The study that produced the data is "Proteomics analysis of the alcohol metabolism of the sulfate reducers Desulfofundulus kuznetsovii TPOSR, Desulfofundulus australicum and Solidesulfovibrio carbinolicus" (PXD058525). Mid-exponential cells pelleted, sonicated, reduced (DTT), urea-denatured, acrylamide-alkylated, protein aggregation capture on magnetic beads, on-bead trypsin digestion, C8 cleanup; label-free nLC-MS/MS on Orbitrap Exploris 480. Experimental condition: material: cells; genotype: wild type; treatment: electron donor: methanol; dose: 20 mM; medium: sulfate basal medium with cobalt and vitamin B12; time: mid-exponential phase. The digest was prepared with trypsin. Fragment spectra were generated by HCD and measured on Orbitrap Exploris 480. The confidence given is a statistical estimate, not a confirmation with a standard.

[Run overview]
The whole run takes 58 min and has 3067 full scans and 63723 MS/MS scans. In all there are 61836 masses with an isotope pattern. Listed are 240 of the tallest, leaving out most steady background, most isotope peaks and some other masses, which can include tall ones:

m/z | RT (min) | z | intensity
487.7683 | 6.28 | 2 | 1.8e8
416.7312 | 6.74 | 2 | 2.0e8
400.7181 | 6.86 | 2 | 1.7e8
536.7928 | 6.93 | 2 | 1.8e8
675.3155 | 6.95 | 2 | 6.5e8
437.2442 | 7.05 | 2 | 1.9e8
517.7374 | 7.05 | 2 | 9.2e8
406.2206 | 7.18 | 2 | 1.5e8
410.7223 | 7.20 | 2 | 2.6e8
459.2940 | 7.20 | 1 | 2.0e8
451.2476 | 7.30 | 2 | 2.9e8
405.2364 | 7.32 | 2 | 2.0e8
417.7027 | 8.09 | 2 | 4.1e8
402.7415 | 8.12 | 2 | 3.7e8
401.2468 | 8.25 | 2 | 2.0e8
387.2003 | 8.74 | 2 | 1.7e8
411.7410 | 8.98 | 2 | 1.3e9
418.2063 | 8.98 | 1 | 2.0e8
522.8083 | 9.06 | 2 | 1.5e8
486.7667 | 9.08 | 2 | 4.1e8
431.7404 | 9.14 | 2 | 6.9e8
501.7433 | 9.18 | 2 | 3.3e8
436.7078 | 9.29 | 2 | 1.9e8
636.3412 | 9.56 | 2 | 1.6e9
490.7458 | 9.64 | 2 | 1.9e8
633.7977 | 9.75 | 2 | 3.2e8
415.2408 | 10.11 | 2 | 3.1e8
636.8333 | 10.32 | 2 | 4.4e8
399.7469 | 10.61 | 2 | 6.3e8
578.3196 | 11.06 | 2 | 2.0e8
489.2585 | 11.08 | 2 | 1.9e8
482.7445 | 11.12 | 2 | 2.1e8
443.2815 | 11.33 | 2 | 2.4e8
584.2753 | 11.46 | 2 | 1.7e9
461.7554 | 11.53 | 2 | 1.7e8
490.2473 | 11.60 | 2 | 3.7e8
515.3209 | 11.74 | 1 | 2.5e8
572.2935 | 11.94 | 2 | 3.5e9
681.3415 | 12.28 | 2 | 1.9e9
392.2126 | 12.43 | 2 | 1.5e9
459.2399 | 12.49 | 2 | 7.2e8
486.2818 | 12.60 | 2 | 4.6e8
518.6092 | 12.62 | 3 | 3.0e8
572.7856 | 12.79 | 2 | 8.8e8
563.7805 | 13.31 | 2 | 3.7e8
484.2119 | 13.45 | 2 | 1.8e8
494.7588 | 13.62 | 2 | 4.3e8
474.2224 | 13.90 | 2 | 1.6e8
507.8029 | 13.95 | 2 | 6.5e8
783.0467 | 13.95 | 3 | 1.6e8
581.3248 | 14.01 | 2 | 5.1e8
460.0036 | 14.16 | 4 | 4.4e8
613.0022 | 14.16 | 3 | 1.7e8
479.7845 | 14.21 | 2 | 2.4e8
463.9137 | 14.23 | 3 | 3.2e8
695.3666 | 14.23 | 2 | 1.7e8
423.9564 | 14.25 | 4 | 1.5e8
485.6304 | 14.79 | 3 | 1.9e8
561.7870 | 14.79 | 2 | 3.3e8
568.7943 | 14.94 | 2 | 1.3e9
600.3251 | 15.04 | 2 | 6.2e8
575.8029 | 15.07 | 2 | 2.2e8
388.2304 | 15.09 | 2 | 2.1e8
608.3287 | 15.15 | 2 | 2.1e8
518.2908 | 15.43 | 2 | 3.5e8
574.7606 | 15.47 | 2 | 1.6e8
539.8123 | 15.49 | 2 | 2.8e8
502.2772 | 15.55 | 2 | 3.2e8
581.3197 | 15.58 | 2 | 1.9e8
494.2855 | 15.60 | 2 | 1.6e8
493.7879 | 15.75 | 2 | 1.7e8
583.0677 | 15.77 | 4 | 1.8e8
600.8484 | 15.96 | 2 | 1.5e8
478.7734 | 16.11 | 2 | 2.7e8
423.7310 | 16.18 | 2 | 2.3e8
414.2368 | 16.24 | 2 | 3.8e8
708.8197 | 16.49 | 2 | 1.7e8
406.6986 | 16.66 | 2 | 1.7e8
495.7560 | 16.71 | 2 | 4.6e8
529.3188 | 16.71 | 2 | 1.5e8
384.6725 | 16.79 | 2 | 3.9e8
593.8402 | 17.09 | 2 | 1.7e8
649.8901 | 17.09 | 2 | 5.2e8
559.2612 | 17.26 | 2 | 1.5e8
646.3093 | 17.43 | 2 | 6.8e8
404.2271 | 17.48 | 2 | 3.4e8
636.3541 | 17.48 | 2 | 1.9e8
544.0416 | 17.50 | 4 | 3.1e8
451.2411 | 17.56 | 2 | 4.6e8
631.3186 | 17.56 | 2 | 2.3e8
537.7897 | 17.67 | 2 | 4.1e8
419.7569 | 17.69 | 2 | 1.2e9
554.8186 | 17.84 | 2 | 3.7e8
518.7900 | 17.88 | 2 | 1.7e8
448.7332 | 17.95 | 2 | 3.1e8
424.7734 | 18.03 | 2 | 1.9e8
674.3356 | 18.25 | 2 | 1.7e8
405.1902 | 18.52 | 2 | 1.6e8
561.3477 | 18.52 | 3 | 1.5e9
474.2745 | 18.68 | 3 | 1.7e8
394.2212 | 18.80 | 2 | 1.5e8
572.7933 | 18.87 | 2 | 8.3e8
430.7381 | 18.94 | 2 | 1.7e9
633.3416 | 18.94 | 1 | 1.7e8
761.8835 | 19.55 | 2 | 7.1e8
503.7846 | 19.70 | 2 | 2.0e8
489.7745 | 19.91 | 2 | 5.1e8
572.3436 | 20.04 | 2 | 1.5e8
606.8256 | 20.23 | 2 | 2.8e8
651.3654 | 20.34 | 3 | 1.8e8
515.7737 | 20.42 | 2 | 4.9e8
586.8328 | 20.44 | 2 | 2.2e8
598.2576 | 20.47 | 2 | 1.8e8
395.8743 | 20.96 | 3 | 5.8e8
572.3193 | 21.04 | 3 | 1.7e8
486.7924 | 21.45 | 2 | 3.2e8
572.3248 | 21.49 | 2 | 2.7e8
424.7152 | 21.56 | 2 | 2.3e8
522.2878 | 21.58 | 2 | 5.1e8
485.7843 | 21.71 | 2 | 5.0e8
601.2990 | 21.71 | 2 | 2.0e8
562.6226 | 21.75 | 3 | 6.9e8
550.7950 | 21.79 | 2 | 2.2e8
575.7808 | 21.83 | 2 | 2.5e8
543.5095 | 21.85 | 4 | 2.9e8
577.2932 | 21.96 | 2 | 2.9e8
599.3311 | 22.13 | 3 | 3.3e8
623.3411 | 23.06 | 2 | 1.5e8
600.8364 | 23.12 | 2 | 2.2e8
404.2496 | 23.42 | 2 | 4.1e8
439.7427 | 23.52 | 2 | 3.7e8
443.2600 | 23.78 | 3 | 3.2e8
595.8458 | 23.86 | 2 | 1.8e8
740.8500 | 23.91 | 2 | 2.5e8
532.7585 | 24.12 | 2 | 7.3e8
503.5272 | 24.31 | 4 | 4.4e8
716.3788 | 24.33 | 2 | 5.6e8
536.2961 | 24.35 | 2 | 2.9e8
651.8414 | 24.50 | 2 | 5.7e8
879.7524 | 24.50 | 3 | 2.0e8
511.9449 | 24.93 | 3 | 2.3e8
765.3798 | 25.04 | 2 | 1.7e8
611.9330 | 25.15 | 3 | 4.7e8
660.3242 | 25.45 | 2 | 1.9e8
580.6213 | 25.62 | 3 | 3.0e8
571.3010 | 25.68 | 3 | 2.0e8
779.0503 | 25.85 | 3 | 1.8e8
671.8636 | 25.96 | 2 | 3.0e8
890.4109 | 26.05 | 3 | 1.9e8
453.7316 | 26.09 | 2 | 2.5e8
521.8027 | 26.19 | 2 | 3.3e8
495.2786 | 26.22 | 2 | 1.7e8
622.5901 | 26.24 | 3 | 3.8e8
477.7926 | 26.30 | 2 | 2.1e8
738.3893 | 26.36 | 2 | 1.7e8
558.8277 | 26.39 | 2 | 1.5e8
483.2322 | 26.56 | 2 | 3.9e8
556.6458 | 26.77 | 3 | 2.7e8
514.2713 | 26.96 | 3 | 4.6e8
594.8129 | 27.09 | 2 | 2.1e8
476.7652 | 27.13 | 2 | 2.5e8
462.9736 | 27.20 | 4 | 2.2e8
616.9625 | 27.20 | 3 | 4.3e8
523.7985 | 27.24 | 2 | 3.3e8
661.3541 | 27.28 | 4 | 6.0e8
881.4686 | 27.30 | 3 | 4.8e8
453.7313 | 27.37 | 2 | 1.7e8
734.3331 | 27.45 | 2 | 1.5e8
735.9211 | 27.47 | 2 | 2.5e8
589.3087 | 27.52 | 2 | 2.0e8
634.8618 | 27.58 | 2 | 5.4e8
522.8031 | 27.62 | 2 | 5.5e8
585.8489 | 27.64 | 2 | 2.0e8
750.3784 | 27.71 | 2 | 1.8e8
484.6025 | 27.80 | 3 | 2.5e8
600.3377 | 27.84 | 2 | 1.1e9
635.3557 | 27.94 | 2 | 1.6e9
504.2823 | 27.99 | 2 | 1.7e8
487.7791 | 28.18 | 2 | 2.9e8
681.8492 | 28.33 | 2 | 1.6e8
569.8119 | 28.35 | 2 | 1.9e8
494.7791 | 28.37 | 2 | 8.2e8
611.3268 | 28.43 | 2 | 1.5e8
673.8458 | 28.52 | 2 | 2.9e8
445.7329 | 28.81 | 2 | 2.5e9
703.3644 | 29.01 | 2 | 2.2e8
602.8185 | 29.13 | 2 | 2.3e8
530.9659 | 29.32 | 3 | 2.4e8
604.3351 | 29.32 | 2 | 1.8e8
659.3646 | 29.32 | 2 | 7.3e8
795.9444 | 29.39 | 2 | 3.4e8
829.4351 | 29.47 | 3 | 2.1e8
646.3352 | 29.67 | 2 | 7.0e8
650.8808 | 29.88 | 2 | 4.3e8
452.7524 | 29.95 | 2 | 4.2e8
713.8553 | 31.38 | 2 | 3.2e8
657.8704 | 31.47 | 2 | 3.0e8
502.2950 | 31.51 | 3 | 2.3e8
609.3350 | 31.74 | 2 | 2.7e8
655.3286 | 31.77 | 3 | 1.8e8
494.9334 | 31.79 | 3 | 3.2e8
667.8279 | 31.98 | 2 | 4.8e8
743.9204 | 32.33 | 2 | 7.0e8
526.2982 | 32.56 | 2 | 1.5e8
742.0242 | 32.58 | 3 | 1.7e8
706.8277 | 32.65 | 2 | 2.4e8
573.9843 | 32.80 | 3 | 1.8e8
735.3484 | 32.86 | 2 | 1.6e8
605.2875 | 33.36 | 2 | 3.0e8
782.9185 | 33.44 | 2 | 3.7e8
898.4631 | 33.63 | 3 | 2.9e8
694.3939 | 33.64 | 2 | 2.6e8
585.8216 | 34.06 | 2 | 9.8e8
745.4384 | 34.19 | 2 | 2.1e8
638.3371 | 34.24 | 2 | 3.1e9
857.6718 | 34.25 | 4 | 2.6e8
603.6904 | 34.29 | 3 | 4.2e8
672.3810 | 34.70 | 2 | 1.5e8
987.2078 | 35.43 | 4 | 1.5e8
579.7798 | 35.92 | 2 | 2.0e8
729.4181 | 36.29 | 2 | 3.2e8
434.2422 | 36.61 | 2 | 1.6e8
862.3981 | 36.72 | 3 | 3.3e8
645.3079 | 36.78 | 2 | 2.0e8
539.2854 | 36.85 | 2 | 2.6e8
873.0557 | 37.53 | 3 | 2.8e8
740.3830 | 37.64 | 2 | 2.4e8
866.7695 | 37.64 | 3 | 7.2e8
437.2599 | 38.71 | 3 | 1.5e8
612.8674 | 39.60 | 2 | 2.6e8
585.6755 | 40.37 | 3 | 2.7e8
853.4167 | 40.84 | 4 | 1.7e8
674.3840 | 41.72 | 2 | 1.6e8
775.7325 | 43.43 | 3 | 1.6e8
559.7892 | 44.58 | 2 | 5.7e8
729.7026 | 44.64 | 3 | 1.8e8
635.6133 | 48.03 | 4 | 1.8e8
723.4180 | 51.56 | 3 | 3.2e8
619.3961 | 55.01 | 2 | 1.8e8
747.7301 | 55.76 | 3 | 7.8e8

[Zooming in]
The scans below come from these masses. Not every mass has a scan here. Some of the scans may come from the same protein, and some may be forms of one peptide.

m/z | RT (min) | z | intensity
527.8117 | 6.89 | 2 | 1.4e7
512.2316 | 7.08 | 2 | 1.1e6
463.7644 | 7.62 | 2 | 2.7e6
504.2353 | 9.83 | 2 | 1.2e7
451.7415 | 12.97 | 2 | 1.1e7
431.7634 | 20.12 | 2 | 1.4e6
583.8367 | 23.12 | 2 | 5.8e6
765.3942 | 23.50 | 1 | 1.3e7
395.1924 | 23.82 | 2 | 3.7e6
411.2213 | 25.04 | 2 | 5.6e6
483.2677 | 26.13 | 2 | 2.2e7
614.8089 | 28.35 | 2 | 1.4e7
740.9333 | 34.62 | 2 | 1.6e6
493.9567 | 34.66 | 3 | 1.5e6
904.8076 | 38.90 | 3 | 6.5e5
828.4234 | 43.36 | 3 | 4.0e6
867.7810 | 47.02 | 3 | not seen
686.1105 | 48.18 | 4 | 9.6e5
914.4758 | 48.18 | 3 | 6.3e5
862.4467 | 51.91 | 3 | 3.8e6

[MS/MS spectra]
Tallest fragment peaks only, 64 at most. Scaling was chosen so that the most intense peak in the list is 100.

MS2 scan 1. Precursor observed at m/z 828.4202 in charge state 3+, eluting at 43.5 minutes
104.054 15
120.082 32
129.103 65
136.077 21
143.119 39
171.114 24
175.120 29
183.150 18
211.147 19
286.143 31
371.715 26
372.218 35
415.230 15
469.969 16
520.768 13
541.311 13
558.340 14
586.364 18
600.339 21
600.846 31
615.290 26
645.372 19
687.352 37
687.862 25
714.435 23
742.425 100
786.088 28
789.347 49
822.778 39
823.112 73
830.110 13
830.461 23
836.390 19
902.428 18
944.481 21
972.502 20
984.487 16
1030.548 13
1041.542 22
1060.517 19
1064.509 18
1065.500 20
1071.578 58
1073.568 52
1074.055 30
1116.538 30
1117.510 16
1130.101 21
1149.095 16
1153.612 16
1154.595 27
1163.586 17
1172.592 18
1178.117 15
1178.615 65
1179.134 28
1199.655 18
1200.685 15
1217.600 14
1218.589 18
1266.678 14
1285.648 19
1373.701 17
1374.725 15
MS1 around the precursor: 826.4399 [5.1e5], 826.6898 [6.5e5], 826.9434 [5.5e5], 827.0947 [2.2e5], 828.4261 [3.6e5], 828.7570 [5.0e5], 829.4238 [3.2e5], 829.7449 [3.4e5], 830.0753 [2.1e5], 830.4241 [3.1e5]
Interpreted peaks:
| m/z | ion |
|---|---|
| 120.082 | imm(F) |
| 143.119 | a2+ |
| 171.114 | b2+ |
| 175.120 | y1+ |
| 286.143 | b3+ |
| 371.715 | y7++ |
| 415.230 | y8++ |
| 541.311 | y5-NH3+ |
| 558.340 | y5+ |
| 645.372 | y6+ |
| 742.425 | y7+ |
| 944.481 | y9+ |
| 984.487 | y18-H2O++ |
| 1116.538 | y11+ |
| 1153.612 | b10+ |
| 1217.600 | y12+ |
| 1266.678 | b11+ |
Sequences that fit:
- GLDVLLEHFELTGDDSPSGNVIR (confidence 0.99)
Source protein: Uncharacterized protein (C3Y92_08900, A0A4P6HKZ7, Solidesulfovibrio carbinolicus)

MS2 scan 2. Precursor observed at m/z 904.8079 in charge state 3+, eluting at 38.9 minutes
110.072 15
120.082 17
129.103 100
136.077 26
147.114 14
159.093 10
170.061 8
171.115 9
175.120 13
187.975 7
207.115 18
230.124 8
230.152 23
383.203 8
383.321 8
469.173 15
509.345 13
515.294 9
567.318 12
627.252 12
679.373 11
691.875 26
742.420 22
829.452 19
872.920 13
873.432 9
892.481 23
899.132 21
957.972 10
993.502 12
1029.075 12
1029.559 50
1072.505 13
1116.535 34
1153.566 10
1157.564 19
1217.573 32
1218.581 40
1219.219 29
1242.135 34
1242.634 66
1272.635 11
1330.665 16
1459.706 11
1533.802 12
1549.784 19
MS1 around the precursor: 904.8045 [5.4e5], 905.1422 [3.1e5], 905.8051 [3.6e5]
Compared with scan 1, the neutral mass is about 229.16 Da heavier. Shared peaks include scan 1's y1+, y7+, y11+ and y12+.
Interpreted peaks:
| m/z | ion |
|---|---|
| 110.072 | imm(H) |
| 120.082 | imm(F) |
| 175.120 | y1+ |
| 230.152 | b2+ |
| 691.875 | b12++ |
| 742.420 | y7+ |
| 829.452 | y8+ |
| 899.132 | prec-NH3+++ |
| 1116.535 | y11+ |
| 1217.573 | y12+ |
| 1218.581 | y12+ iso1 |
| 1242.135 | y23++ |
| 1242.634 | y23++ iso1 |
| 1330.665 | y13+ |
| 1459.706 | y14+ |
Sequences that fit:
- TKGLDVLLEHFELTGDDSPSGNVIR (confidence 0.90)
Source protein: Uncharacterized protein (C3Y92_08900, A0A4P6HKZ7, Solidesulfovibrio carbinolicus)

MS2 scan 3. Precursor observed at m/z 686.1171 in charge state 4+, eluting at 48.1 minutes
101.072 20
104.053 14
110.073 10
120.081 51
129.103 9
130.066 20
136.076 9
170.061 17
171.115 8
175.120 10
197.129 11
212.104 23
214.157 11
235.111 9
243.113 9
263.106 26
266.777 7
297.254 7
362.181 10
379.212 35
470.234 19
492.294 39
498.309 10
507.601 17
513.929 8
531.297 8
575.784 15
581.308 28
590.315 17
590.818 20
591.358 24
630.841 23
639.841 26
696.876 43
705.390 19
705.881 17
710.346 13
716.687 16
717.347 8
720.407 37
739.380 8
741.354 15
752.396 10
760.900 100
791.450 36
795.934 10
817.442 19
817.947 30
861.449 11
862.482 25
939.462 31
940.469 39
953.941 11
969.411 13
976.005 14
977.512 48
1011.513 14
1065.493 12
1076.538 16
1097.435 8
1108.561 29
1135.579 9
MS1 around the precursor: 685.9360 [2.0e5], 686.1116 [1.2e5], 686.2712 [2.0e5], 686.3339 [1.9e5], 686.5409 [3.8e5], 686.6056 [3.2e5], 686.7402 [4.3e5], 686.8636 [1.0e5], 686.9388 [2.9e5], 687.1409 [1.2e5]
Interpreted peaks:
| m/z | ion |
|---|---|
| 101.072 | imm(Q) |
| 104.053 | imm(M) |
| 110.073 | imm(H) |
| 120.081 | imm(F) |
| 171.115 | int. LG |
| 175.120 | y1+ |
| 243.113 | int. NQ |
| 362.181 | y3-NH3+ |
| 379.212 | y3+ |
| 492.294 | y4+ |
| 498.309 | b4+ |
| 507.601 | b13+++ |
| 581.308 | b10-H2O++ |
| 590.315 | b10++ |
| 590.818 | b10++ iso1 |
| 591.358 | y5+ |
| 630.841 | b11-H2O++ |
| 639.841 | b11++ |
| 696.876 | b12++ |
| 720.407 | y6+ |
| 752.396 | b13-NH3++ |
| 760.900 | b13++ |
| 791.450 | y7+ |
| 817.442 | b14++ |
| 817.947 | b14++ iso1 |
| 862.482 | y8+ |
| 940.469 | b16++ |
| 976.005 | b17++ |
| 977.512 | y9+ |
| 1011.513 | b18++ |
| 1108.561 | y10+ |
Sequences that fit:
- RLLDLDHQSTVNQLMDAAEVLGFR (confidence 0.90)
Source protein: Uncharacterized protein (C3Y92_20560, A0A4P6HQR3, Solidesulfovibrio carbinolicus)

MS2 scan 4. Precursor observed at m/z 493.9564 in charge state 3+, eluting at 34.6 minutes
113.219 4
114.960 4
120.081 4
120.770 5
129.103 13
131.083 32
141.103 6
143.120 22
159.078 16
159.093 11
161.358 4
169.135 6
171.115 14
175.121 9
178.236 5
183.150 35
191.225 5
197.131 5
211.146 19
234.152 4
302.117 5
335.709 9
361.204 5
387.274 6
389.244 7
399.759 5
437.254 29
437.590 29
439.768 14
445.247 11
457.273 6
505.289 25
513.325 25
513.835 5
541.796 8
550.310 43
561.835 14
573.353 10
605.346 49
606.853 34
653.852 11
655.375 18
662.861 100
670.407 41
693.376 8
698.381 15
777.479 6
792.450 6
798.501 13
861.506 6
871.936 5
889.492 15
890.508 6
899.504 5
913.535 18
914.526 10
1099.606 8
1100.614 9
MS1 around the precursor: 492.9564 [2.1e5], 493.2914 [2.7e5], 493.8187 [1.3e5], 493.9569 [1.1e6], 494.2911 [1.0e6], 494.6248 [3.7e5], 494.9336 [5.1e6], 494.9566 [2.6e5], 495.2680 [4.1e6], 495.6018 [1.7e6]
Interpreted peaks:
| m/z | ion |
|---|---|
| 143.120 | a2+ |
| 159.093 | imm(W) |
| 171.115 | b2+ |
| 175.121 | y1+ |
| 335.709 | y5++ |
| 387.274 | y3+ |
| 399.759 | y6++ |
| 437.254 | y10+++ |
| 437.590 | y10+++ iso1 |
| 445.247 | b8-H2O++ |
| 457.273 | y7++ |
| 541.796 | y8-NH3++ |
| 550.310 | y8++ |
| 573.353 | y4+ |
| 606.853 | y9++ |
| 655.375 | y10++ |
| 670.407 | y5+ |
| 792.450 | b7-H2O+ |
| 798.501 | y6+ |
| 889.492 | b8-H2O+ |
| 913.535 | y7+ |
| 1099.606 | y8+ |
| 1100.614 | y8+ iso1 |
Sequences that fit:
- VAPLWDKPWLVR (confidence 0.99)
Source protein: Uncharacterized protein (C3Y92_08900, A0A4P6HKZ7, Solidesulfovibrio carbinolicus)

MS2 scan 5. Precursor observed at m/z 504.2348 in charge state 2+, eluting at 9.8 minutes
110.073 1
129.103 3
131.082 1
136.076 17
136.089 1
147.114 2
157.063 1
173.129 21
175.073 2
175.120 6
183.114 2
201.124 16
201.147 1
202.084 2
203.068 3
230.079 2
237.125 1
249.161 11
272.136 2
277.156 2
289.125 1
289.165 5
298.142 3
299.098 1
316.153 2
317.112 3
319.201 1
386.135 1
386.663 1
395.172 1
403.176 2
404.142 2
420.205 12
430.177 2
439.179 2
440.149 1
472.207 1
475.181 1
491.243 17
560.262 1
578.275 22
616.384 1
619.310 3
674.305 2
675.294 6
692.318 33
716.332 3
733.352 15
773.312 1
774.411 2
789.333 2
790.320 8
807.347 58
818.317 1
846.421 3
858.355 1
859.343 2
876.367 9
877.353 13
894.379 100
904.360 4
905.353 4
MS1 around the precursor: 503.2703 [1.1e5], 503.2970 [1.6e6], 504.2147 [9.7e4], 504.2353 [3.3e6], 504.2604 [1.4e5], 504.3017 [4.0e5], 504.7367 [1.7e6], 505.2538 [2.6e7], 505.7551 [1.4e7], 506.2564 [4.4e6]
Interpreted peaks:
| m/z | ion |
|---|---|
| 173.129 | a2+ |
| 175.073 | int. SD-CO |
| 175.120 | y1+ |
| 183.114 | b2-H2O+ |
| 201.124 | b2+ |
| 202.084 | int. NS |
| 203.068 | int. SD |
| 230.079 | int. DN |
| 272.136 | y2-NH3+ |
| 289.165 | y2+ |
| 298.142 | b3-H2O+ |
| 299.098 | int. SDN-H2O |
| 316.153 | b3+ |
| 317.112 | int. SDN |
| 395.172 | y7-H2O++ |
| 403.176 | y3-NH3+ |
| 404.142 | int. SDNS |
| 420.205 | y3+ |
| 439.179 | y8-NH3++ |
| 491.243 | y4+ |
| 560.262 | y5-H2O+ |
| 578.275 | y5+ |
| 674.305 | y6-H2O+ |
| 675.294 | y6-NH3+ |
| 692.318 | y6+ |
| 789.333 | y7-H2O+ |
| 790.320 | y7-NH3+ |
| 807.347 | y7+ |
| 876.367 | y8-H2O+ |
| 877.353 | y8-NH3+ |
| 894.379 | y8+ |
Sequences that fit:
- ISDNSAMNR (confidence 0.99)
Source protein: Uncharacterized protein (C3Y92_08900, A0A4P6HKZ7, Solidesulfovibrio carbinolicus)

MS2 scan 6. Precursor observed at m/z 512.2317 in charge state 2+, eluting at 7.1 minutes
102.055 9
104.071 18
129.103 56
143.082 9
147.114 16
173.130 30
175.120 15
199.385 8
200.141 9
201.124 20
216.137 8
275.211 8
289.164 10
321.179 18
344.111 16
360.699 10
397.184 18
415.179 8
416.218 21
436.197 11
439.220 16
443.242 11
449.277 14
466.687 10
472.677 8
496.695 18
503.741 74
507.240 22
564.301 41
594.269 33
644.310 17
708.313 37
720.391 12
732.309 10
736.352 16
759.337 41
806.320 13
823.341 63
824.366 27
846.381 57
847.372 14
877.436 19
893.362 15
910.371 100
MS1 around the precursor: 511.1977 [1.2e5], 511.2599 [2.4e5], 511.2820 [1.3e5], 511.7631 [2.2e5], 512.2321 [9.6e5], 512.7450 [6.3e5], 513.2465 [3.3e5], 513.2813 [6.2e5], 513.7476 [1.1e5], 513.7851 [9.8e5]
Relative to scan 5, this peptide measures about 15.99 Da heavier. Shared peaks include scan 5's b2+, y1+ and y2+. Shifted by that mass: scan 5's y3+ to 436.197, y4+ to 507.240, y5+ to 594.269, y6+ to 708.313, y7+ to 823.341.
Interpreted peaks:
| m/z | ion |
|---|---|
| 173.130 | a2+ |
| 175.120 | y1+ |
| 201.124 | b2+ |
| 289.164 | y2+ |
| 436.197 | y3+ |
| 507.240 | y4+ |
| 594.269 | y5+ |
| 644.310 | y6-CH4SO+ |
| 708.313 | y6+ |
| 759.337 | y7-CH4SO+ |
| 806.320 | y7-NH3+ |
| 823.341 | y7+ |
| 910.371 | y8+ |
Sequences that fit:
- ISDNSAM(+15.99)NR (confidence 0.99)
Source protein: Uncharacterized protein (C3Y92_08900, A0A4P6HKZ7, Solidesulfovibrio carbinolicus)

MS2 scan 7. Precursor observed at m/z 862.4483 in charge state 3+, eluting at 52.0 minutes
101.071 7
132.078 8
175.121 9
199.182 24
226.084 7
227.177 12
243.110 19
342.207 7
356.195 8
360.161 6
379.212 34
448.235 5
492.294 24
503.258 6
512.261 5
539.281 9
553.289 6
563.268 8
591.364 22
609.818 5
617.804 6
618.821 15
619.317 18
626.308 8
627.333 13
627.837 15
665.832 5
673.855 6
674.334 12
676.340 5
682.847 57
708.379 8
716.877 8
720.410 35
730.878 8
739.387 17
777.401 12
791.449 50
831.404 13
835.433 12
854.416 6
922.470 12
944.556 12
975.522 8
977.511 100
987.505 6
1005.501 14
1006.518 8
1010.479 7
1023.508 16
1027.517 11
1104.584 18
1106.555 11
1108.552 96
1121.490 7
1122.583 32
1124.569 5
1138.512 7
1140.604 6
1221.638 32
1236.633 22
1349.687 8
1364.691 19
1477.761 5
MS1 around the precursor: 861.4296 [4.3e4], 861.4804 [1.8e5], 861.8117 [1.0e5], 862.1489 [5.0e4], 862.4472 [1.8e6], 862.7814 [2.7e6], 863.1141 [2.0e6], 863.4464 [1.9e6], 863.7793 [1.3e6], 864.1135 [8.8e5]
Compared with scan 3, this peptide measures about 156.12 Da lighter. The peaks in common include that scan's y1+, y3+, y4+, y5+, y6+, y7+, y9+ and y10+. Shifted by that mass, divided by the ion's charge: scan 3's b10++ to 512.261 (b9++ here), b12++ to 618.821 (b11++ here), b13++ to 682.847 (b12++ here), b14++ to 739.387 (b13++ here).
Interpreted peaks:
| m/z | ion |
|---|---|
| 101.071 | imm(Q) |
| 175.121 | y1+ |
| 199.182 | a2+ |
| 227.177 | b2+ |
| 243.110 | int. NQ |
| 342.207 | b3+ |
| 356.195 | int. NQL |
| 360.161 | int. LMD |
| 379.212 | y3+ |
| 492.294 | y4+ |
| 503.258 | b9-H2O++ |
| 512.261 | b9++ |
| 553.289 | b10-NH3++ |
| 591.364 | y5+ |
| 609.818 | b11-H2O++ |
| 618.821 | b11++ |
| 619.317 | b11++ iso1 |
| 673.855 | b12-H2O++ |
| 674.334 | b12-NH3++ |
| 682.847 | b12++ |
| 720.410 | y6+ |
| 730.878 | b13-NH3++ |
| 739.387 | b13++ |
| 791.449 | y7+ |
| 835.433 | b7+ |
| 922.470 | b8+ |
| 977.511 | y9+ |
| 1005.501 | b9-H2O+ |
| 1023.508 | b9+ |
| 1104.584 | b10-H2O+ |
| 1108.552 | y10+ |
| 1122.583 | b10+ |
| 1221.638 | y11+ |
| 1236.633 | b11+ |
| 1349.687 | y12+ |
| 1364.691 | b12+ |
| 1477.761 | b13+ |
Sequences that fit:
- LLDLDHQSTVNQLMDAAEVLGFR (confidence 0.99)
Source protein: Uncharacterized protein (C3Y92_20560, A0A4P6HQR3, Solidesulfovibrio carbinolicus)
Probable co-eluting peptide: EFDRPSVPVLNDLESLTLDMAAR (3+, m/z 863.44): y4+ 448.235, y5+ 563.268, y7+ 777.401, b7+ 831.404, y10+ 1106.555

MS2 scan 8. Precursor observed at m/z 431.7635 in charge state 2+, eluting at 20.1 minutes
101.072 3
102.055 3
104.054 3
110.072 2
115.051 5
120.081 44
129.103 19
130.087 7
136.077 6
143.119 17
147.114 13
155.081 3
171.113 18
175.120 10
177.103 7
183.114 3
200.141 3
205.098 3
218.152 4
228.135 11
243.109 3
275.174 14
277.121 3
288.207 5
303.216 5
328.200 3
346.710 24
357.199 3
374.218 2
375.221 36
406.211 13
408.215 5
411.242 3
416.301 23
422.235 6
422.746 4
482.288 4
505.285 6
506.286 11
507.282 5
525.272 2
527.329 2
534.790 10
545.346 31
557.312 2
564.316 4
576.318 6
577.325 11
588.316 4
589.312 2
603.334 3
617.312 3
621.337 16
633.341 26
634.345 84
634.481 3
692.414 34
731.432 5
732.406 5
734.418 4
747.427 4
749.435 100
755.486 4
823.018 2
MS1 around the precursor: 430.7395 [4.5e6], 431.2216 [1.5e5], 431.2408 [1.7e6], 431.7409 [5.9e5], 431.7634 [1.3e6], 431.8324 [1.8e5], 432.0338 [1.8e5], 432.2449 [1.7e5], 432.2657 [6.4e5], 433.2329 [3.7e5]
Interpreted peaks:
| m/z | ion |
|---|---|
| 102.055 | imm(E) |
| 120.081 | imm(F) |
| 129.103 | y1-H2O+ |
| 130.087 | y1-NH3+ |
| 143.119 | a2+ |
| 147.114 | y1+ |
| 171.113 | b2+ |
| 177.103 | int. GF-CO |
| 205.098 | int. GF |
| 277.121 | int. FE |
| 303.216 | y2+ |
| 346.710 | y5++ |
| 375.221 | y6++ |
| 416.301 | y3+ |
| 527.329 | y4-H2O+ |
| 545.346 | y4+ |
| 692.414 | y5+ |
| 732.406 | y6-NH3+ |
| 749.435 | y6+ |
Sequences that fit:
- LGFELRK (confidence 0.95)
Source protein: Uncharacterized protein (C3Y92_20560, A0A4P6HQR3, Solidesulfovibrio carbinolicus)
Probable co-eluting peptide: GGLGAVMGAK (2+, m/z 430.74): b2+ 115.051, y2+ 218.152, b3+ 228.135, y3+ 275.174, y4+ 406.211, y5+ 505.285, y6+ 576.318, y7+ 633.341

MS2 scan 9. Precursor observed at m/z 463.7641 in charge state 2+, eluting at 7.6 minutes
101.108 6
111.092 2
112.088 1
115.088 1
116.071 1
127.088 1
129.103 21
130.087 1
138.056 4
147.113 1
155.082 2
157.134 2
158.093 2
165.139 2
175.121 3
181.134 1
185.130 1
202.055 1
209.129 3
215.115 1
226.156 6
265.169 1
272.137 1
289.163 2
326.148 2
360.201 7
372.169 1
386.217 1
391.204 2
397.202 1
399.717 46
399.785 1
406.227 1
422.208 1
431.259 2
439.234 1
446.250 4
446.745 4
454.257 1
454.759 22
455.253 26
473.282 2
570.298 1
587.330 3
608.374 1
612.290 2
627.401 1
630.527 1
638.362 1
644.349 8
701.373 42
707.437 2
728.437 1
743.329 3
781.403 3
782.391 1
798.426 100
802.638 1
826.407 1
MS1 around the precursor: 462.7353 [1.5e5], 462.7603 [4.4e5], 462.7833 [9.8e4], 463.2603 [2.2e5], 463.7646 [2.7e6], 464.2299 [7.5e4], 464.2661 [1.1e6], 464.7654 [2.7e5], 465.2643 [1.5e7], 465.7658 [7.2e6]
Interpreted peaks:
| m/z | ion |
|---|---|
| 101.108 | a1+ |
| 112.088 | imm(R-NH3) |
| 127.088 | int. PG-CO |
| 155.082 | int. PG |
| 157.134 | int. LA-CO |
| 158.093 | y1-NH3+ |
| 175.121 | y1+ |
| 185.130 | int. LA |
| 209.129 | b2-NH3+ |
| 215.115 | y2-NH3+ |
| 226.156 | b2+ |
| 265.169 | b3-H2O+ |
| 272.137 | y3-NH3+ |
| 289.163 | y3+ |
| 326.148 | int. PGGN |
| 360.201 | y4+ |
| 391.204 | y9-NH3++ |
| 399.717 | y9++ |
| 439.234 | int. PGGNL |
| 454.759 | prec-H2O++ |
| 455.253 | prec-NH3++ |
| 473.282 | y5+ |
| 570.298 | y6-NH3+ |
| 587.330 | y6+ |
| 638.362 | b7+ |
| 644.349 | y7+ |
| 701.373 | y8+ |
| 781.403 | y9-NH3+ |
| 798.426 | y9+ |
Sequences that fit:
- KPGGNLAGGR (confidence 0.99)
Source protein: Uncharacterized protein (C3Y92_20560, A0A4P6HQR3, Solidesulfovibrio carbinolicus)

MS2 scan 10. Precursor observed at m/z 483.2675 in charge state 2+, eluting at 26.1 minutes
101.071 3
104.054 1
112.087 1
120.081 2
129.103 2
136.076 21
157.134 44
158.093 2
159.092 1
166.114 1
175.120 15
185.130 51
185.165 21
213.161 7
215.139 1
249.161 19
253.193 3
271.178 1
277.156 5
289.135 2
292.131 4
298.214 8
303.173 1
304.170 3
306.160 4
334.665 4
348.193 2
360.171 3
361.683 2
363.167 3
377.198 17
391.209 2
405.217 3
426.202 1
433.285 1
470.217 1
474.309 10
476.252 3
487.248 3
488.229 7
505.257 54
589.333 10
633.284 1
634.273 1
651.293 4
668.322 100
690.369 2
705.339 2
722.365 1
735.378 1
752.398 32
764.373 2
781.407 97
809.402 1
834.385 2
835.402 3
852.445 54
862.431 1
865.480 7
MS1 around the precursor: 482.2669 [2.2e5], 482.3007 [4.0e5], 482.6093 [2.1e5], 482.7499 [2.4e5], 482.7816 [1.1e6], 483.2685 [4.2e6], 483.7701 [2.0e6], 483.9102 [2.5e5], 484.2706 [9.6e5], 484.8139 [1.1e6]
Interpreted peaks:
| m/z | ion |
|---|---|
| 101.071 | imm(Q) |
| 104.054 | imm(M) |
| 112.087 | imm(R-NH3) |
| 136.076 | imm(Y) |
| 157.134 | a2+ |
| 158.093 | y1-NH3+ |
| 175.120 | y1+ |
| 185.130 | b2+ |
| 249.161 | int. LY-CO |
| 277.156 | int. LY |
| 289.135 | y2-NH3+ |
| 292.131 | int. YQ |
| 298.214 | b3+ |
| 306.160 | y2+ |
| 334.665 | y5++ |
| 348.193 | int. ALY |
| 360.171 | y3-NH3+ |
| 363.167 | int. YQA |
| 377.198 | y3+ |
| 391.209 | y6++ |
| 405.217 | int. LYQ |
| 476.252 | int. ALYQ |
| 487.248 | y4-H2O+ |
| 488.229 | y4-NH3+ |
| 505.257 | y4+ |
| 589.333 | b5+ |
| 651.293 | y5-NH3+ |
| 668.322 | y5+ |
| 764.373 | y6-NH3+ |
| 781.407 | y6+ |
| 852.445 | y7+ |
Sequences that fit:
- LALYQAMR (confidence 0.99)
Source protein: Uncharacterized protein (C3Y92_20560, A0A4P6HQR3, Solidesulfovibrio carbinolicus)

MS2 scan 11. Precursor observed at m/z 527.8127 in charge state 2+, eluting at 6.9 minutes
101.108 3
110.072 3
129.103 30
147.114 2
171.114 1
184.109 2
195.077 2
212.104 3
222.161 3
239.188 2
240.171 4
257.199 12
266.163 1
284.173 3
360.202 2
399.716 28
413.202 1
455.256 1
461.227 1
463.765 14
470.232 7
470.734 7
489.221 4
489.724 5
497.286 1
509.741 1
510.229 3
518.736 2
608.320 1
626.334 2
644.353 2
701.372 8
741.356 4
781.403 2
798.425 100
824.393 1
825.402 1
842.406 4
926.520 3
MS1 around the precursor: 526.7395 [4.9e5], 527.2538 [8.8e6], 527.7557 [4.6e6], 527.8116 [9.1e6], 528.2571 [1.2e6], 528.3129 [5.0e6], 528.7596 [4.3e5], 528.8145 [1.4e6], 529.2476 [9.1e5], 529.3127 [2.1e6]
Compared with scan 9, this peptide measures about 128.10 Da heavier. Shared peaks include that scan's y4+, y7+, y8+, y9+ and y9++.
Interpreted peaks:
| m/z | ion |
|---|---|
| 101.108 | a1+ |
| 212.104 | int. PGG |
| 239.188 | b2-H2O+ |
| 240.171 | b2-NH3+ |
| 257.199 | b2+ |
| 360.202 | y4+ |
| 399.716 | y9++ |
| 455.256 | y10-NH3++ |
| 463.765 | y10++ |
| 644.353 | y7+ |
| 701.372 | y8+ |
| 781.403 | y9-NH3+ |
| 798.425 | y9+ |
| 926.520 | y10+ |
Sequences that fit:
- KKPGGNLAGGR (confidence 0.99)
Source protein: Uncharacterized protein (C3Y92_20560, A0A4P6HQR3, Solidesulfovibrio carbinolicus)

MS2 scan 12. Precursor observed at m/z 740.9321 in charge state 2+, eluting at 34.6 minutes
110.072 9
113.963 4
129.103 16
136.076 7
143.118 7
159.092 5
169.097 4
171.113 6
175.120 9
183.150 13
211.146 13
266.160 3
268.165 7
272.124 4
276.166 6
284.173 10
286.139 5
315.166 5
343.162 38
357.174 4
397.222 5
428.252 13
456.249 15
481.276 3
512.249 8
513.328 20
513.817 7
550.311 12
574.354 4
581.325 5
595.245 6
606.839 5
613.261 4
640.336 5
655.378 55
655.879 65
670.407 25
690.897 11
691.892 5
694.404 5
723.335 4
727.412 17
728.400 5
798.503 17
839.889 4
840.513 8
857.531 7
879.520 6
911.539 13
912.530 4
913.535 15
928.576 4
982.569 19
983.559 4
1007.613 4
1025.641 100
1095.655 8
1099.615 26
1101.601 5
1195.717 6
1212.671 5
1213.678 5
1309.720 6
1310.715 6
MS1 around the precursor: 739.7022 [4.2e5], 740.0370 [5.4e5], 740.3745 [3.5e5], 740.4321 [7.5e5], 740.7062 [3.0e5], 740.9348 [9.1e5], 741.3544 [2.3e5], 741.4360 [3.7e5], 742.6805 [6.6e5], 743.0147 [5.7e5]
Interpreted peaks:
| m/z | ion |
|---|---|
| 143.118 | a2+ |
| 159.092 | imm(W) |
| 171.113 | b2+ |
| 175.120 | y1+ |
| 268.165 | b3+ |
| 397.222 | b7-NH3++ |
| 512.249 | int. PLWD |
| 550.311 | y8++ |
| 606.839 | y9++ |
| 655.378 | y10++ |
| 655.879 | y10++ iso1 |
| 670.407 | y5+ |
| 690.897 | y11++ |
| 798.503 | y6+ |
| 913.535 | y7+ |
| 1099.615 | y8+ |
| 1212.671 | y9+ |
| 1213.678 | y9+ iso1 |
| 1309.720 | y10+ |
| 1310.715 | y10+ iso1 |
Sequences that fit:
- VAPLWDKPWLVR selected as M+1 (confidence 0.99)
Source protein: Uncharacterized protein (C3Y92_08900, A0A4P6HKZ7, Solidesulfovibrio carbinolicus)

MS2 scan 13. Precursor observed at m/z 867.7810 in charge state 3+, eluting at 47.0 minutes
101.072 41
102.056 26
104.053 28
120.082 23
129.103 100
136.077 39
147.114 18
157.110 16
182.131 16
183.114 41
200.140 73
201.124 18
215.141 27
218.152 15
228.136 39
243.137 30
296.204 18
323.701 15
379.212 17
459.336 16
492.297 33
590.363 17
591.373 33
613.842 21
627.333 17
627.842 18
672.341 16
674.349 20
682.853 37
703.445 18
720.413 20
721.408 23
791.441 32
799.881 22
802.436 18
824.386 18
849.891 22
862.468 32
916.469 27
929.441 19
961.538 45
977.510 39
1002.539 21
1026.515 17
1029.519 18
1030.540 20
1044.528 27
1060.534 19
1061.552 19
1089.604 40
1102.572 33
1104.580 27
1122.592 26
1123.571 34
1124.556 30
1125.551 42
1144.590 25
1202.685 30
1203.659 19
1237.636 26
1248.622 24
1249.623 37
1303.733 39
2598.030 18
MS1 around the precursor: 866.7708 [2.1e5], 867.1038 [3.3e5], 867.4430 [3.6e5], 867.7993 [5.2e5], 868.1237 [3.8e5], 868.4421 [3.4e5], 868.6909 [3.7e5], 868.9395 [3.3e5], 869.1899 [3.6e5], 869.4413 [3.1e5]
Against scan 7, the neutral mass is about 16.00 Da heavier. Recurring here: that scan's b10+, b12++, y3+, y4+, y5+, y6+, y7+ and y9+. Moved by the same mass: scan 7's y10+ to 1124.556, y11+ to 1237.636.
Interpreted peaks:
| m/z | ion |
|---|---|
| 101.072 | imm(Q) |
| 102.056 | imm(E) |
| 104.053 | imm(M) |
| 120.082 | imm(F) |
| 157.110 | y1-H2O+ |
| 379.212 | y3+ |
| 492.297 | y4+ |
| 591.373 | y5+ |
| 674.349 | y12-H2O++ |
| 682.853 | b12++ |
| 720.413 | y6+ |
| 791.441 | y7+ |
| 862.468 | y8+ |
| 977.510 | y9+ |
| 1104.580 | b10-H2O+ |
| 1122.592 | b10+ |
| 1124.556 | y10+ |
| 1125.551 | y10+ iso1 |
| 1237.636 | y11+ |
Sequences that fit:
- LLDLDHQSTVNQLM(+15.99)DAAEVLGFR (confidence 0.90)
Source protein: Uncharacterized protein (C3Y92_20560, A0A4P6HQR3, Solidesulfovibrio carbinolicus)
Probable co-eluting peptide: QVLDNLTMEKSDLEMQYETLQEELMALKK (4+, m/z 868.44): y1+ 147.114, b2+ 228.136, y4+ 459.336, y9+ 1089.604, y10+ 1202.685, y11+ 1303.733

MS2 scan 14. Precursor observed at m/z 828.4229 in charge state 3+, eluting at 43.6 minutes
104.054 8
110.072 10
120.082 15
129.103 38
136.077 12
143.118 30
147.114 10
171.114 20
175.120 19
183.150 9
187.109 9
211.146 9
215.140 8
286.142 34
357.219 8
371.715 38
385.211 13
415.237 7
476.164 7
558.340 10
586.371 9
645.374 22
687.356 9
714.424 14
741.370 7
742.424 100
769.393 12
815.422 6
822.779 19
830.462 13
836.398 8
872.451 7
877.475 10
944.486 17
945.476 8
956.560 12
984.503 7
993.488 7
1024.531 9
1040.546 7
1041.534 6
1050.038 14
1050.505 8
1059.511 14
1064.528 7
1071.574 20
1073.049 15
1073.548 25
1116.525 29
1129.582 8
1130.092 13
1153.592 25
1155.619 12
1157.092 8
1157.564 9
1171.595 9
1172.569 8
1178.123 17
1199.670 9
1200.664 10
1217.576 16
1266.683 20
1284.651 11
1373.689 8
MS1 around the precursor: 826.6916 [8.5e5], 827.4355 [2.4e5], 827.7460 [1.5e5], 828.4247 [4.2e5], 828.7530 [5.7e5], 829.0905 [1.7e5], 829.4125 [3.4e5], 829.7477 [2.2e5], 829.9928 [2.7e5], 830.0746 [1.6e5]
The same precursor as scan 1 and at about the same time. The peaks in common include scan 1's y5+, y6+, y7+, y7++, y8++, y9+, y11+ and y12+.
Interpreted peaks:
| m/z | ion |
|---|---|
| 110.072 | imm(H) |
| 120.082 | imm(F) |
| 143.118 | a2+ |
| 171.114 | b2+ |
| 175.120 | y1+ |
| 215.140 | int. LT |
| 286.142 | b3+ |
| 371.715 | y7++ |
| 385.211 | b4+ |
| 415.237 | y8++ |
| 558.340 | y5+ |
| 645.374 | y6+ |
| 742.424 | y7+ |
| 877.475 | b8+ |
| 944.486 | y9+ |
| 993.488 | y18++ |
| 1050.038 | y19++ |
| 1059.511 | y10+ |
| 1116.525 | y11+ |
| 1153.592 | b10+ |
| 1157.092 | y21++ |
| 1217.576 | y12+ |
| 1266.683 | b11+ |
Sequences that fit:
- GLDVLLEHFELTGDDSPSGNVIR (confidence 0.99)
Source protein: Uncharacterized protein (C3Y92_08900, A0A4P6HKZ7, Solidesulfovibrio carbinolicus)

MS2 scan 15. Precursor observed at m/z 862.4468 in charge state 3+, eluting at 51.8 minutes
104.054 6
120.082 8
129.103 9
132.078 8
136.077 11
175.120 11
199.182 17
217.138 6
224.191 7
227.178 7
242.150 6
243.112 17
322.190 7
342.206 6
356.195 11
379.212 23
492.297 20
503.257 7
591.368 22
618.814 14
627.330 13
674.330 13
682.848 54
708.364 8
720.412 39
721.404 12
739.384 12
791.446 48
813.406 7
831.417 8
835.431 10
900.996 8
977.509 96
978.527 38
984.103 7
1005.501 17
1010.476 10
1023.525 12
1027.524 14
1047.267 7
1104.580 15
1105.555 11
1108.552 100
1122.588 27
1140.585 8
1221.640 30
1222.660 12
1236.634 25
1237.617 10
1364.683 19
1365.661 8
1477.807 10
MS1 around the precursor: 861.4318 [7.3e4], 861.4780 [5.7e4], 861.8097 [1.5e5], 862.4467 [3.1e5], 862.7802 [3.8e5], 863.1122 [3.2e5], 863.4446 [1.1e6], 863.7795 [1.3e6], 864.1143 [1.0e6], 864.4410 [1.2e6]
Same precursor as scan 7 and at about the same time. The peaks in common include that scan's y3+, y4+, y5+, y6+, y7+, y9+, y10+ and y11+.
Interpreted peaks:
| m/z | ion |
|---|---|
| 104.054 | imm(M) |
| 120.082 | imm(F) |
| 175.120 | y1+ |
| 199.182 | a2+ |
| 227.178 | b2+ |
| 242.150 | int. QL |
| 243.112 | int. NQ |
| 322.190 | y2+ |
| 342.206 | b3+ |
| 356.195 | int. NQL |
| 379.212 | y3+ |
| 492.297 | y4+ |
| 503.257 | b9-H2O++ |
| 591.368 | y5+ |
| 618.814 | b11++ |
| 674.330 | b12-NH3++ |
| 682.848 | b12++ |
| 720.412 | y6+ |
| 739.384 | b13++ |
| 791.446 | y7+ |
| 835.431 | b7+ |
| 977.509 | y9+ |
| 1005.501 | b9-H2O+ |
| 1023.525 | b9+ |
| 1104.580 | b10-H2O+ |
| 1105.555 | b10-NH3+ |
| 1108.552 | y10+ |
| 1122.588 | b10+ |
| 1221.640 | y11+ |
| 1236.634 | b11+ |
| 1364.683 | b12+ |
Sequences that fit:
- LLDLDHQSTVNQLMDAAEVLGFR (confidence 0.99)
Source protein: Uncharacterized protein (C3Y92_20560, A0A4P6HQR3, Solidesulfovibrio carbinolicus)

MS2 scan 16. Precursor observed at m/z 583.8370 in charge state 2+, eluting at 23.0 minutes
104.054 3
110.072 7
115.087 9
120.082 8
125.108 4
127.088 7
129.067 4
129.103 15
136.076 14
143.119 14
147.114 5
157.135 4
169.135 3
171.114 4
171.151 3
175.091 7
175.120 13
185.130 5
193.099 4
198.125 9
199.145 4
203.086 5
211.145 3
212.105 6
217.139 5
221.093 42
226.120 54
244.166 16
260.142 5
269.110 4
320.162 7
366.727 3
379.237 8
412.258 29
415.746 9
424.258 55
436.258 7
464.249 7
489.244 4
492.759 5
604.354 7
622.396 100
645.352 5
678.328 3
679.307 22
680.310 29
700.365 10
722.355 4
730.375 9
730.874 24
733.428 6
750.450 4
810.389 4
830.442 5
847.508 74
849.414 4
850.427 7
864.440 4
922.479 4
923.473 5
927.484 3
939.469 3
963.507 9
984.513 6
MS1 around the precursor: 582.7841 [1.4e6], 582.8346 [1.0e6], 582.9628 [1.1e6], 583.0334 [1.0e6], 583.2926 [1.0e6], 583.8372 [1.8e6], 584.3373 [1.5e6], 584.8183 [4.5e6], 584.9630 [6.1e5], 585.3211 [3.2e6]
Interpreted peaks:
| m/z | ion |
|---|---|
| 129.103 | y1-H2O+ |
| 136.076 | imm(Y) |
| 147.114 | y1+ |
| 193.099 | a2+ |
| 198.125 | int. PQ-CO |
| 211.145 | int. PL |
| 221.093 | b2+ |
| 226.120 | int. PQ |
| 244.166 | y2+ |
| 320.162 | b3+ |
| 379.237 | int. PLPA |
| 412.258 | y4+ |
| 415.746 | y8-NH3++ |
| 424.258 | y8++ |
| 436.258 | int. PQPL |
| 622.396 | y6+ |
| 733.428 | y7-NH3+ |
| 750.450 | y7+ |
| 847.508 | y8+ |
Sequences that fit:
- YGVPQPLPAPK (confidence 0.99)
Source protein: Uncharacterized protein (C3Y92_08900, A0A4P6HKZ7, Solidesulfovibrio carbinolicus)

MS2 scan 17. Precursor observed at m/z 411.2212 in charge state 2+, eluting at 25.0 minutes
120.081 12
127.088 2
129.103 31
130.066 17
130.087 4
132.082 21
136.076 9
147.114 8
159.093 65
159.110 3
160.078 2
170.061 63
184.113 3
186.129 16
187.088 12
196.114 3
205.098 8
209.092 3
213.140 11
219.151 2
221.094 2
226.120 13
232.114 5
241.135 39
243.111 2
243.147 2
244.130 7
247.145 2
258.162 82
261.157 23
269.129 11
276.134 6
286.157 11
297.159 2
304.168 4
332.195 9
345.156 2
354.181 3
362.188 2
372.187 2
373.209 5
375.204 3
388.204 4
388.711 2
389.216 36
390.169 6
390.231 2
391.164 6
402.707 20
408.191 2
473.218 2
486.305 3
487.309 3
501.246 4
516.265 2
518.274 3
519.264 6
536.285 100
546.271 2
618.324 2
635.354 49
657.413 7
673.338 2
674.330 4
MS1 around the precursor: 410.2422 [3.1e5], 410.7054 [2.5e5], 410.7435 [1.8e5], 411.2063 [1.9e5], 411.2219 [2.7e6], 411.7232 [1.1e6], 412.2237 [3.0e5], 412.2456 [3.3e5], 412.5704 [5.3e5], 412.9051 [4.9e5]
Interpreted peaks:
| m/z | ion |
|---|---|
| 120.081 | imm(F) |
| 129.103 | y1-H2O+ |
| 130.087 | y1-NH3+ |
| 147.114 | y1+ |
| 159.093 | imm(W) |
| 205.098 | int. FG |
| 219.151 | int. VF-CO |
| 243.111 | int. GAN |
| 243.147 | y2-H2O+ |
| 244.130 | y2-NH3+ |
| 247.145 | int. VF |
| 258.162 | a2+ |
| 261.157 | y2+ |
| 276.134 | int. FGA |
| 286.157 | b2+ |
| 304.168 | int. VFG |
| 332.195 | y3+ |
| 372.187 | y4-NH3+ |
| 375.204 | int. VFGA |
| 389.216 | y4+ |
| 402.707 | prec-NH3++ |
| 519.264 | y5-NH3+ |
| 536.285 | y5+ |
| 618.324 | y6-NH3+ |
| 635.354 | y6+ |
Sequences that fit:
- WVFGANK (confidence 0.99)
Source protein: Uncharacterized protein (C3Y92_08900, A0A4P6HKZ7, Solidesulfovibrio carbinolicus)

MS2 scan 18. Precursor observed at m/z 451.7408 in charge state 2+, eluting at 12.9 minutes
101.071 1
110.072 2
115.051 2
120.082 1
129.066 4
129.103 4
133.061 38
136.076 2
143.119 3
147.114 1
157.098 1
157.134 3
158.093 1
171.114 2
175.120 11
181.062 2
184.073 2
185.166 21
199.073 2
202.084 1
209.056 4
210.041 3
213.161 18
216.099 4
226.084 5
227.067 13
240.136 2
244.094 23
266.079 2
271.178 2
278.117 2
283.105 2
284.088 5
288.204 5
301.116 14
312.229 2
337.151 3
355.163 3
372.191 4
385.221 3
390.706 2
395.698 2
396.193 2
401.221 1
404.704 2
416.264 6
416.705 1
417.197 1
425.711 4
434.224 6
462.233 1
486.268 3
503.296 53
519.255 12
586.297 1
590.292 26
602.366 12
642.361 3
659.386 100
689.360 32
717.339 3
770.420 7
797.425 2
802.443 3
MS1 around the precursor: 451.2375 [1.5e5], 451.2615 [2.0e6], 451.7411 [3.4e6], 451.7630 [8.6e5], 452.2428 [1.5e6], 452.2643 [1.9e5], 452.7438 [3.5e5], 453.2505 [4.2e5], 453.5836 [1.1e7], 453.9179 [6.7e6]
Interpreted peaks:
| m/z | ion |
|---|---|
| 101.071 | imm(Q) |
| 129.103 | int. GV-CO |
| 157.098 | int. GV |
| 158.093 | y1-NH3+ |
| 175.120 | y1+ |
| 216.099 | a2+ |
| 226.084 | b2-H2O+ |
| 227.067 | b2-NH3+ |
| 244.094 | b2+ |
| 271.178 | y2-NH3+ |
| 283.105 | b3-H2O+ |
| 284.088 | b3-NH3+ |
| 288.204 | y2+ |
| 301.116 | b3+ |
| 372.191 | int. QGVS |
| 385.221 | y7-H2O++ |
| 416.264 | y3+ |
| 486.268 | y4-NH3+ |
| 503.296 | y4+ |
| 602.366 | y5+ |
| 642.361 | y6-NH3+ |
| 659.386 | y6+ |
| 770.420 | y7-NH3+ |
Sequences that fit:
- DQGVSQLR (confidence 0.99)
Source protein: Uncharacterized protein (C3Y92_20560, A0A4P6HQR3, Solidesulfovibrio carbinolicus)
Probable co-eluting peptide: VLVAGTGER (2+, m/z 451.26): b2+ 213.161, b3+ 312.229, y4+ 462.233, y5+ 519.255, y6+ 590.292, y7+ 689.360, y8+ 802.443

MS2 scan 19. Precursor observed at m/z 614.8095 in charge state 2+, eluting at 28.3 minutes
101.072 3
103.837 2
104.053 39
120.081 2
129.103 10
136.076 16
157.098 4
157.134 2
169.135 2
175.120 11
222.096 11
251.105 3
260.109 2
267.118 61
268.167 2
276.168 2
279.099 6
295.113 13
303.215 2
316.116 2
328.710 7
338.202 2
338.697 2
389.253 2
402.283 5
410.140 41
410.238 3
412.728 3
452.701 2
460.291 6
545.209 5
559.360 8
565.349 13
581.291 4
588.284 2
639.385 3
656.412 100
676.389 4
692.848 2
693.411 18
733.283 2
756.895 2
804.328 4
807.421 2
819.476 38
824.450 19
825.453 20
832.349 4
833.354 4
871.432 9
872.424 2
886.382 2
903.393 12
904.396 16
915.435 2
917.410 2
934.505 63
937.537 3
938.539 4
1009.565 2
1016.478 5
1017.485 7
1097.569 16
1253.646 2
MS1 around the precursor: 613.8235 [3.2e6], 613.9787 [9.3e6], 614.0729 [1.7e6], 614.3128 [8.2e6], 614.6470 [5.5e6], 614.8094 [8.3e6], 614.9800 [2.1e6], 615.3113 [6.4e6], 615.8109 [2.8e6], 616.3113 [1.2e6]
Interpreted peaks:
| m/z | ion |
|---|---|
| 104.053 | imm(M) |
| 136.076 | imm(Y) |
| 175.120 | y1+ |
| 251.105 | int. YD-CO |
| 267.118 | a2+ |
| 268.167 | int. PVA |
| 276.168 | y2+ |
| 279.099 | int. YD |
| 295.113 | b2+ |
| 328.710 | y6++ |
| 389.253 | y3+ |
| 410.140 | b3+ |
| 410.238 | y7++ |
| 460.291 | y4+ |
| 559.360 | y5+ |
| 639.385 | y6-NH3+ |
| 656.412 | y6+ |
| 819.476 | y7+ |
| 934.505 | y8+ |
| 1097.569 | y9+ |
Sequences that fit:
- MYDYPVALTR (confidence 0.99)
Source protein: Uncharacterized protein (C3Y92_20560, A0A4P6HQR3, Solidesulfovibrio carbinolicus)
Probable co-eluting peptide: VGGDKMDEAIMQYVKR (3+, m/z 613.98): b2+ 157.098, y2+ 303.215, y3+ 402.283, y4+ 565.349, b6+ 588.284, y5+ 693.411, y6+ 824.450, b9+ 903.393, y7+ 937.537, b10+ 1016.478

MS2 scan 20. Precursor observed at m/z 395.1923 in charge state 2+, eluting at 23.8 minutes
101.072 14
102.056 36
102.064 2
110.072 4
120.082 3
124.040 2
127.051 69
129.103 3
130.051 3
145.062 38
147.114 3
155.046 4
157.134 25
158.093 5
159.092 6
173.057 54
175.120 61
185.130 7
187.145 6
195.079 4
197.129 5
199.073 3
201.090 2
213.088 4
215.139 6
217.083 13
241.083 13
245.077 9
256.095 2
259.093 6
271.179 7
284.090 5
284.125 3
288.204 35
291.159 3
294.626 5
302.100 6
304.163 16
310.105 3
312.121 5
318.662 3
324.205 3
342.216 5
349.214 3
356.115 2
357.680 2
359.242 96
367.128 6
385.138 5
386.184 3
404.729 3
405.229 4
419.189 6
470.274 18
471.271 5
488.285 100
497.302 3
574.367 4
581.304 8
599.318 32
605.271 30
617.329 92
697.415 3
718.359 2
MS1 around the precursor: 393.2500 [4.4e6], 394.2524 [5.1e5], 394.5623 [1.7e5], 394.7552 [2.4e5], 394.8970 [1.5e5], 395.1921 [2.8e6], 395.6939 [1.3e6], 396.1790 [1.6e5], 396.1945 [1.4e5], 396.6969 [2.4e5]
Interpreted peaks:
| m/z | ion |
|---|---|
| 102.056 | imm(E) |
| 145.062 | a2+ |
| 155.046 | b2-H2O+ |
| 158.093 | y1-NH3+ |
| 173.057 | b2+ |
| 175.120 | y1+ |
| 201.090 | int. EA |
| 271.179 | y2-NH3+ |
| 284.090 | b3-H2O+ |
| 288.204 | y2+ |
| 302.100 | b3+ |
| 386.184 | prec-H2O++ |
| 470.274 | y4-H2O+ |
| 488.285 | y4+ |
| 599.318 | y5-H2O+ |
| 617.329 | y5+ |
Sequences that fit:
- DGEAEIR (confidence 0.30)
- DGEEAIR (confidence 0.10)
The order of two neighbouring residues is in doubt.
Source protein: Aldehyde:ferredoxin oxidoreductase (SAMN02745218_00148, A0A1M4SKE3, Desulfofundulus australicus), if the peptide is right

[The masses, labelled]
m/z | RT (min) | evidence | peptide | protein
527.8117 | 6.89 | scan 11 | KKPGGNLAGGR | Uncharacterized protein (A0A4P6HQR3)
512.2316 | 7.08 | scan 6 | ISDNSAM(+15.99)NR | Uncharacterized protein (A0A4P6HKZ7)
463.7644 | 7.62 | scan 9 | KPGGNLAGGR | Uncharacterized protein (A0A4P6HQR3)
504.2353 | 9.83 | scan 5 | ISDNSAMNR | Uncharacterized protein (A0A4P6HKZ7)
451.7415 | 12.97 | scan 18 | DQGVSQLR | Uncharacterized protein (A0A4P6HQR3)
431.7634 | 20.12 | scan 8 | LGFELRK | Uncharacterized protein (A0A4P6HQR3)
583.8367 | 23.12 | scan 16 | YGVPQPLPAPK | Uncharacterized protein (A0A4P6HKZ7)
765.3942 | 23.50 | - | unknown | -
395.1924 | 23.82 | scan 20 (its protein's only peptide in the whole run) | DGEAEIR (only a guess) | Aldehyde:ferredoxin oxidoreductase (A0A1M4SKE3), if the peptide is right (rests on one peptide)
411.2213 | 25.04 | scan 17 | WVFGANK | Uncharacterized protein (A0A4P6HKZ7)
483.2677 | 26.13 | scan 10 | LALYQAMR | Uncharacterized protein (A0A4P6HQR3)
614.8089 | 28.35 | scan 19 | MYDYPVALTR | Uncharacterized protein (A0A4P6HQR3)
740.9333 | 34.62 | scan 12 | VAPLWDKPWLVR selected as M+1 | Uncharacterized protein (A0A4P6HKZ7)
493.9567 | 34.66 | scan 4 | VAPLWDKPWLVR | Uncharacterized protein (A0A4P6HKZ7)
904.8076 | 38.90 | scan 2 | TKGLDVLLEHFELTGDDSPSGNVIR | Uncharacterized protein (A0A4P6HKZ7)
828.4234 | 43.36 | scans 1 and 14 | GLDVLLEHFELTGDDSPSGNVIR | Uncharacterized protein (A0A4P6HKZ7)
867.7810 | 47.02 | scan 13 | LLDLDHQSTVNQLM(+15.99)DAAEVLGFR | Uncharacterized protein (A0A4P6HQR3)
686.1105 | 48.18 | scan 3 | RLLDLDHQSTVNQLMDAAEVLGFR | Uncharacterized protein (A0A4P6HQR3)
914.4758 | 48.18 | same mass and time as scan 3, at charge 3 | RLLDLDHQSTVNQLMDAAEVLGFR | Uncharacterized protein (A0A4P6HQR3)
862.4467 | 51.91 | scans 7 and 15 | LLDLDHQSTVNQLMDAAEVLGFR | Uncharacterized protein (A0A4P6HQR3)

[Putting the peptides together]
- Scans 1, 2, 4, 5, 6, 12, 14, 16 and 17: 6 peptides of Uncharacterized protein (C3Y92_08900, A0A4P6HKZ7, Solidesulfovibrio carbinolicus). These scans cover residues 51-62, 113-123 and 132-172 of its 204 residues.
- Scans 3, 7, 8, 9, 10, 11, 13, 15, 18 and 19: 8 peptides of Uncharacterized protein (C3Y92_20560, A0A4P6HQR3, Solidesulfovibrio carbinolicus). These scans cover residues 1-10, 81-96 and 110-150 of its 159 residues.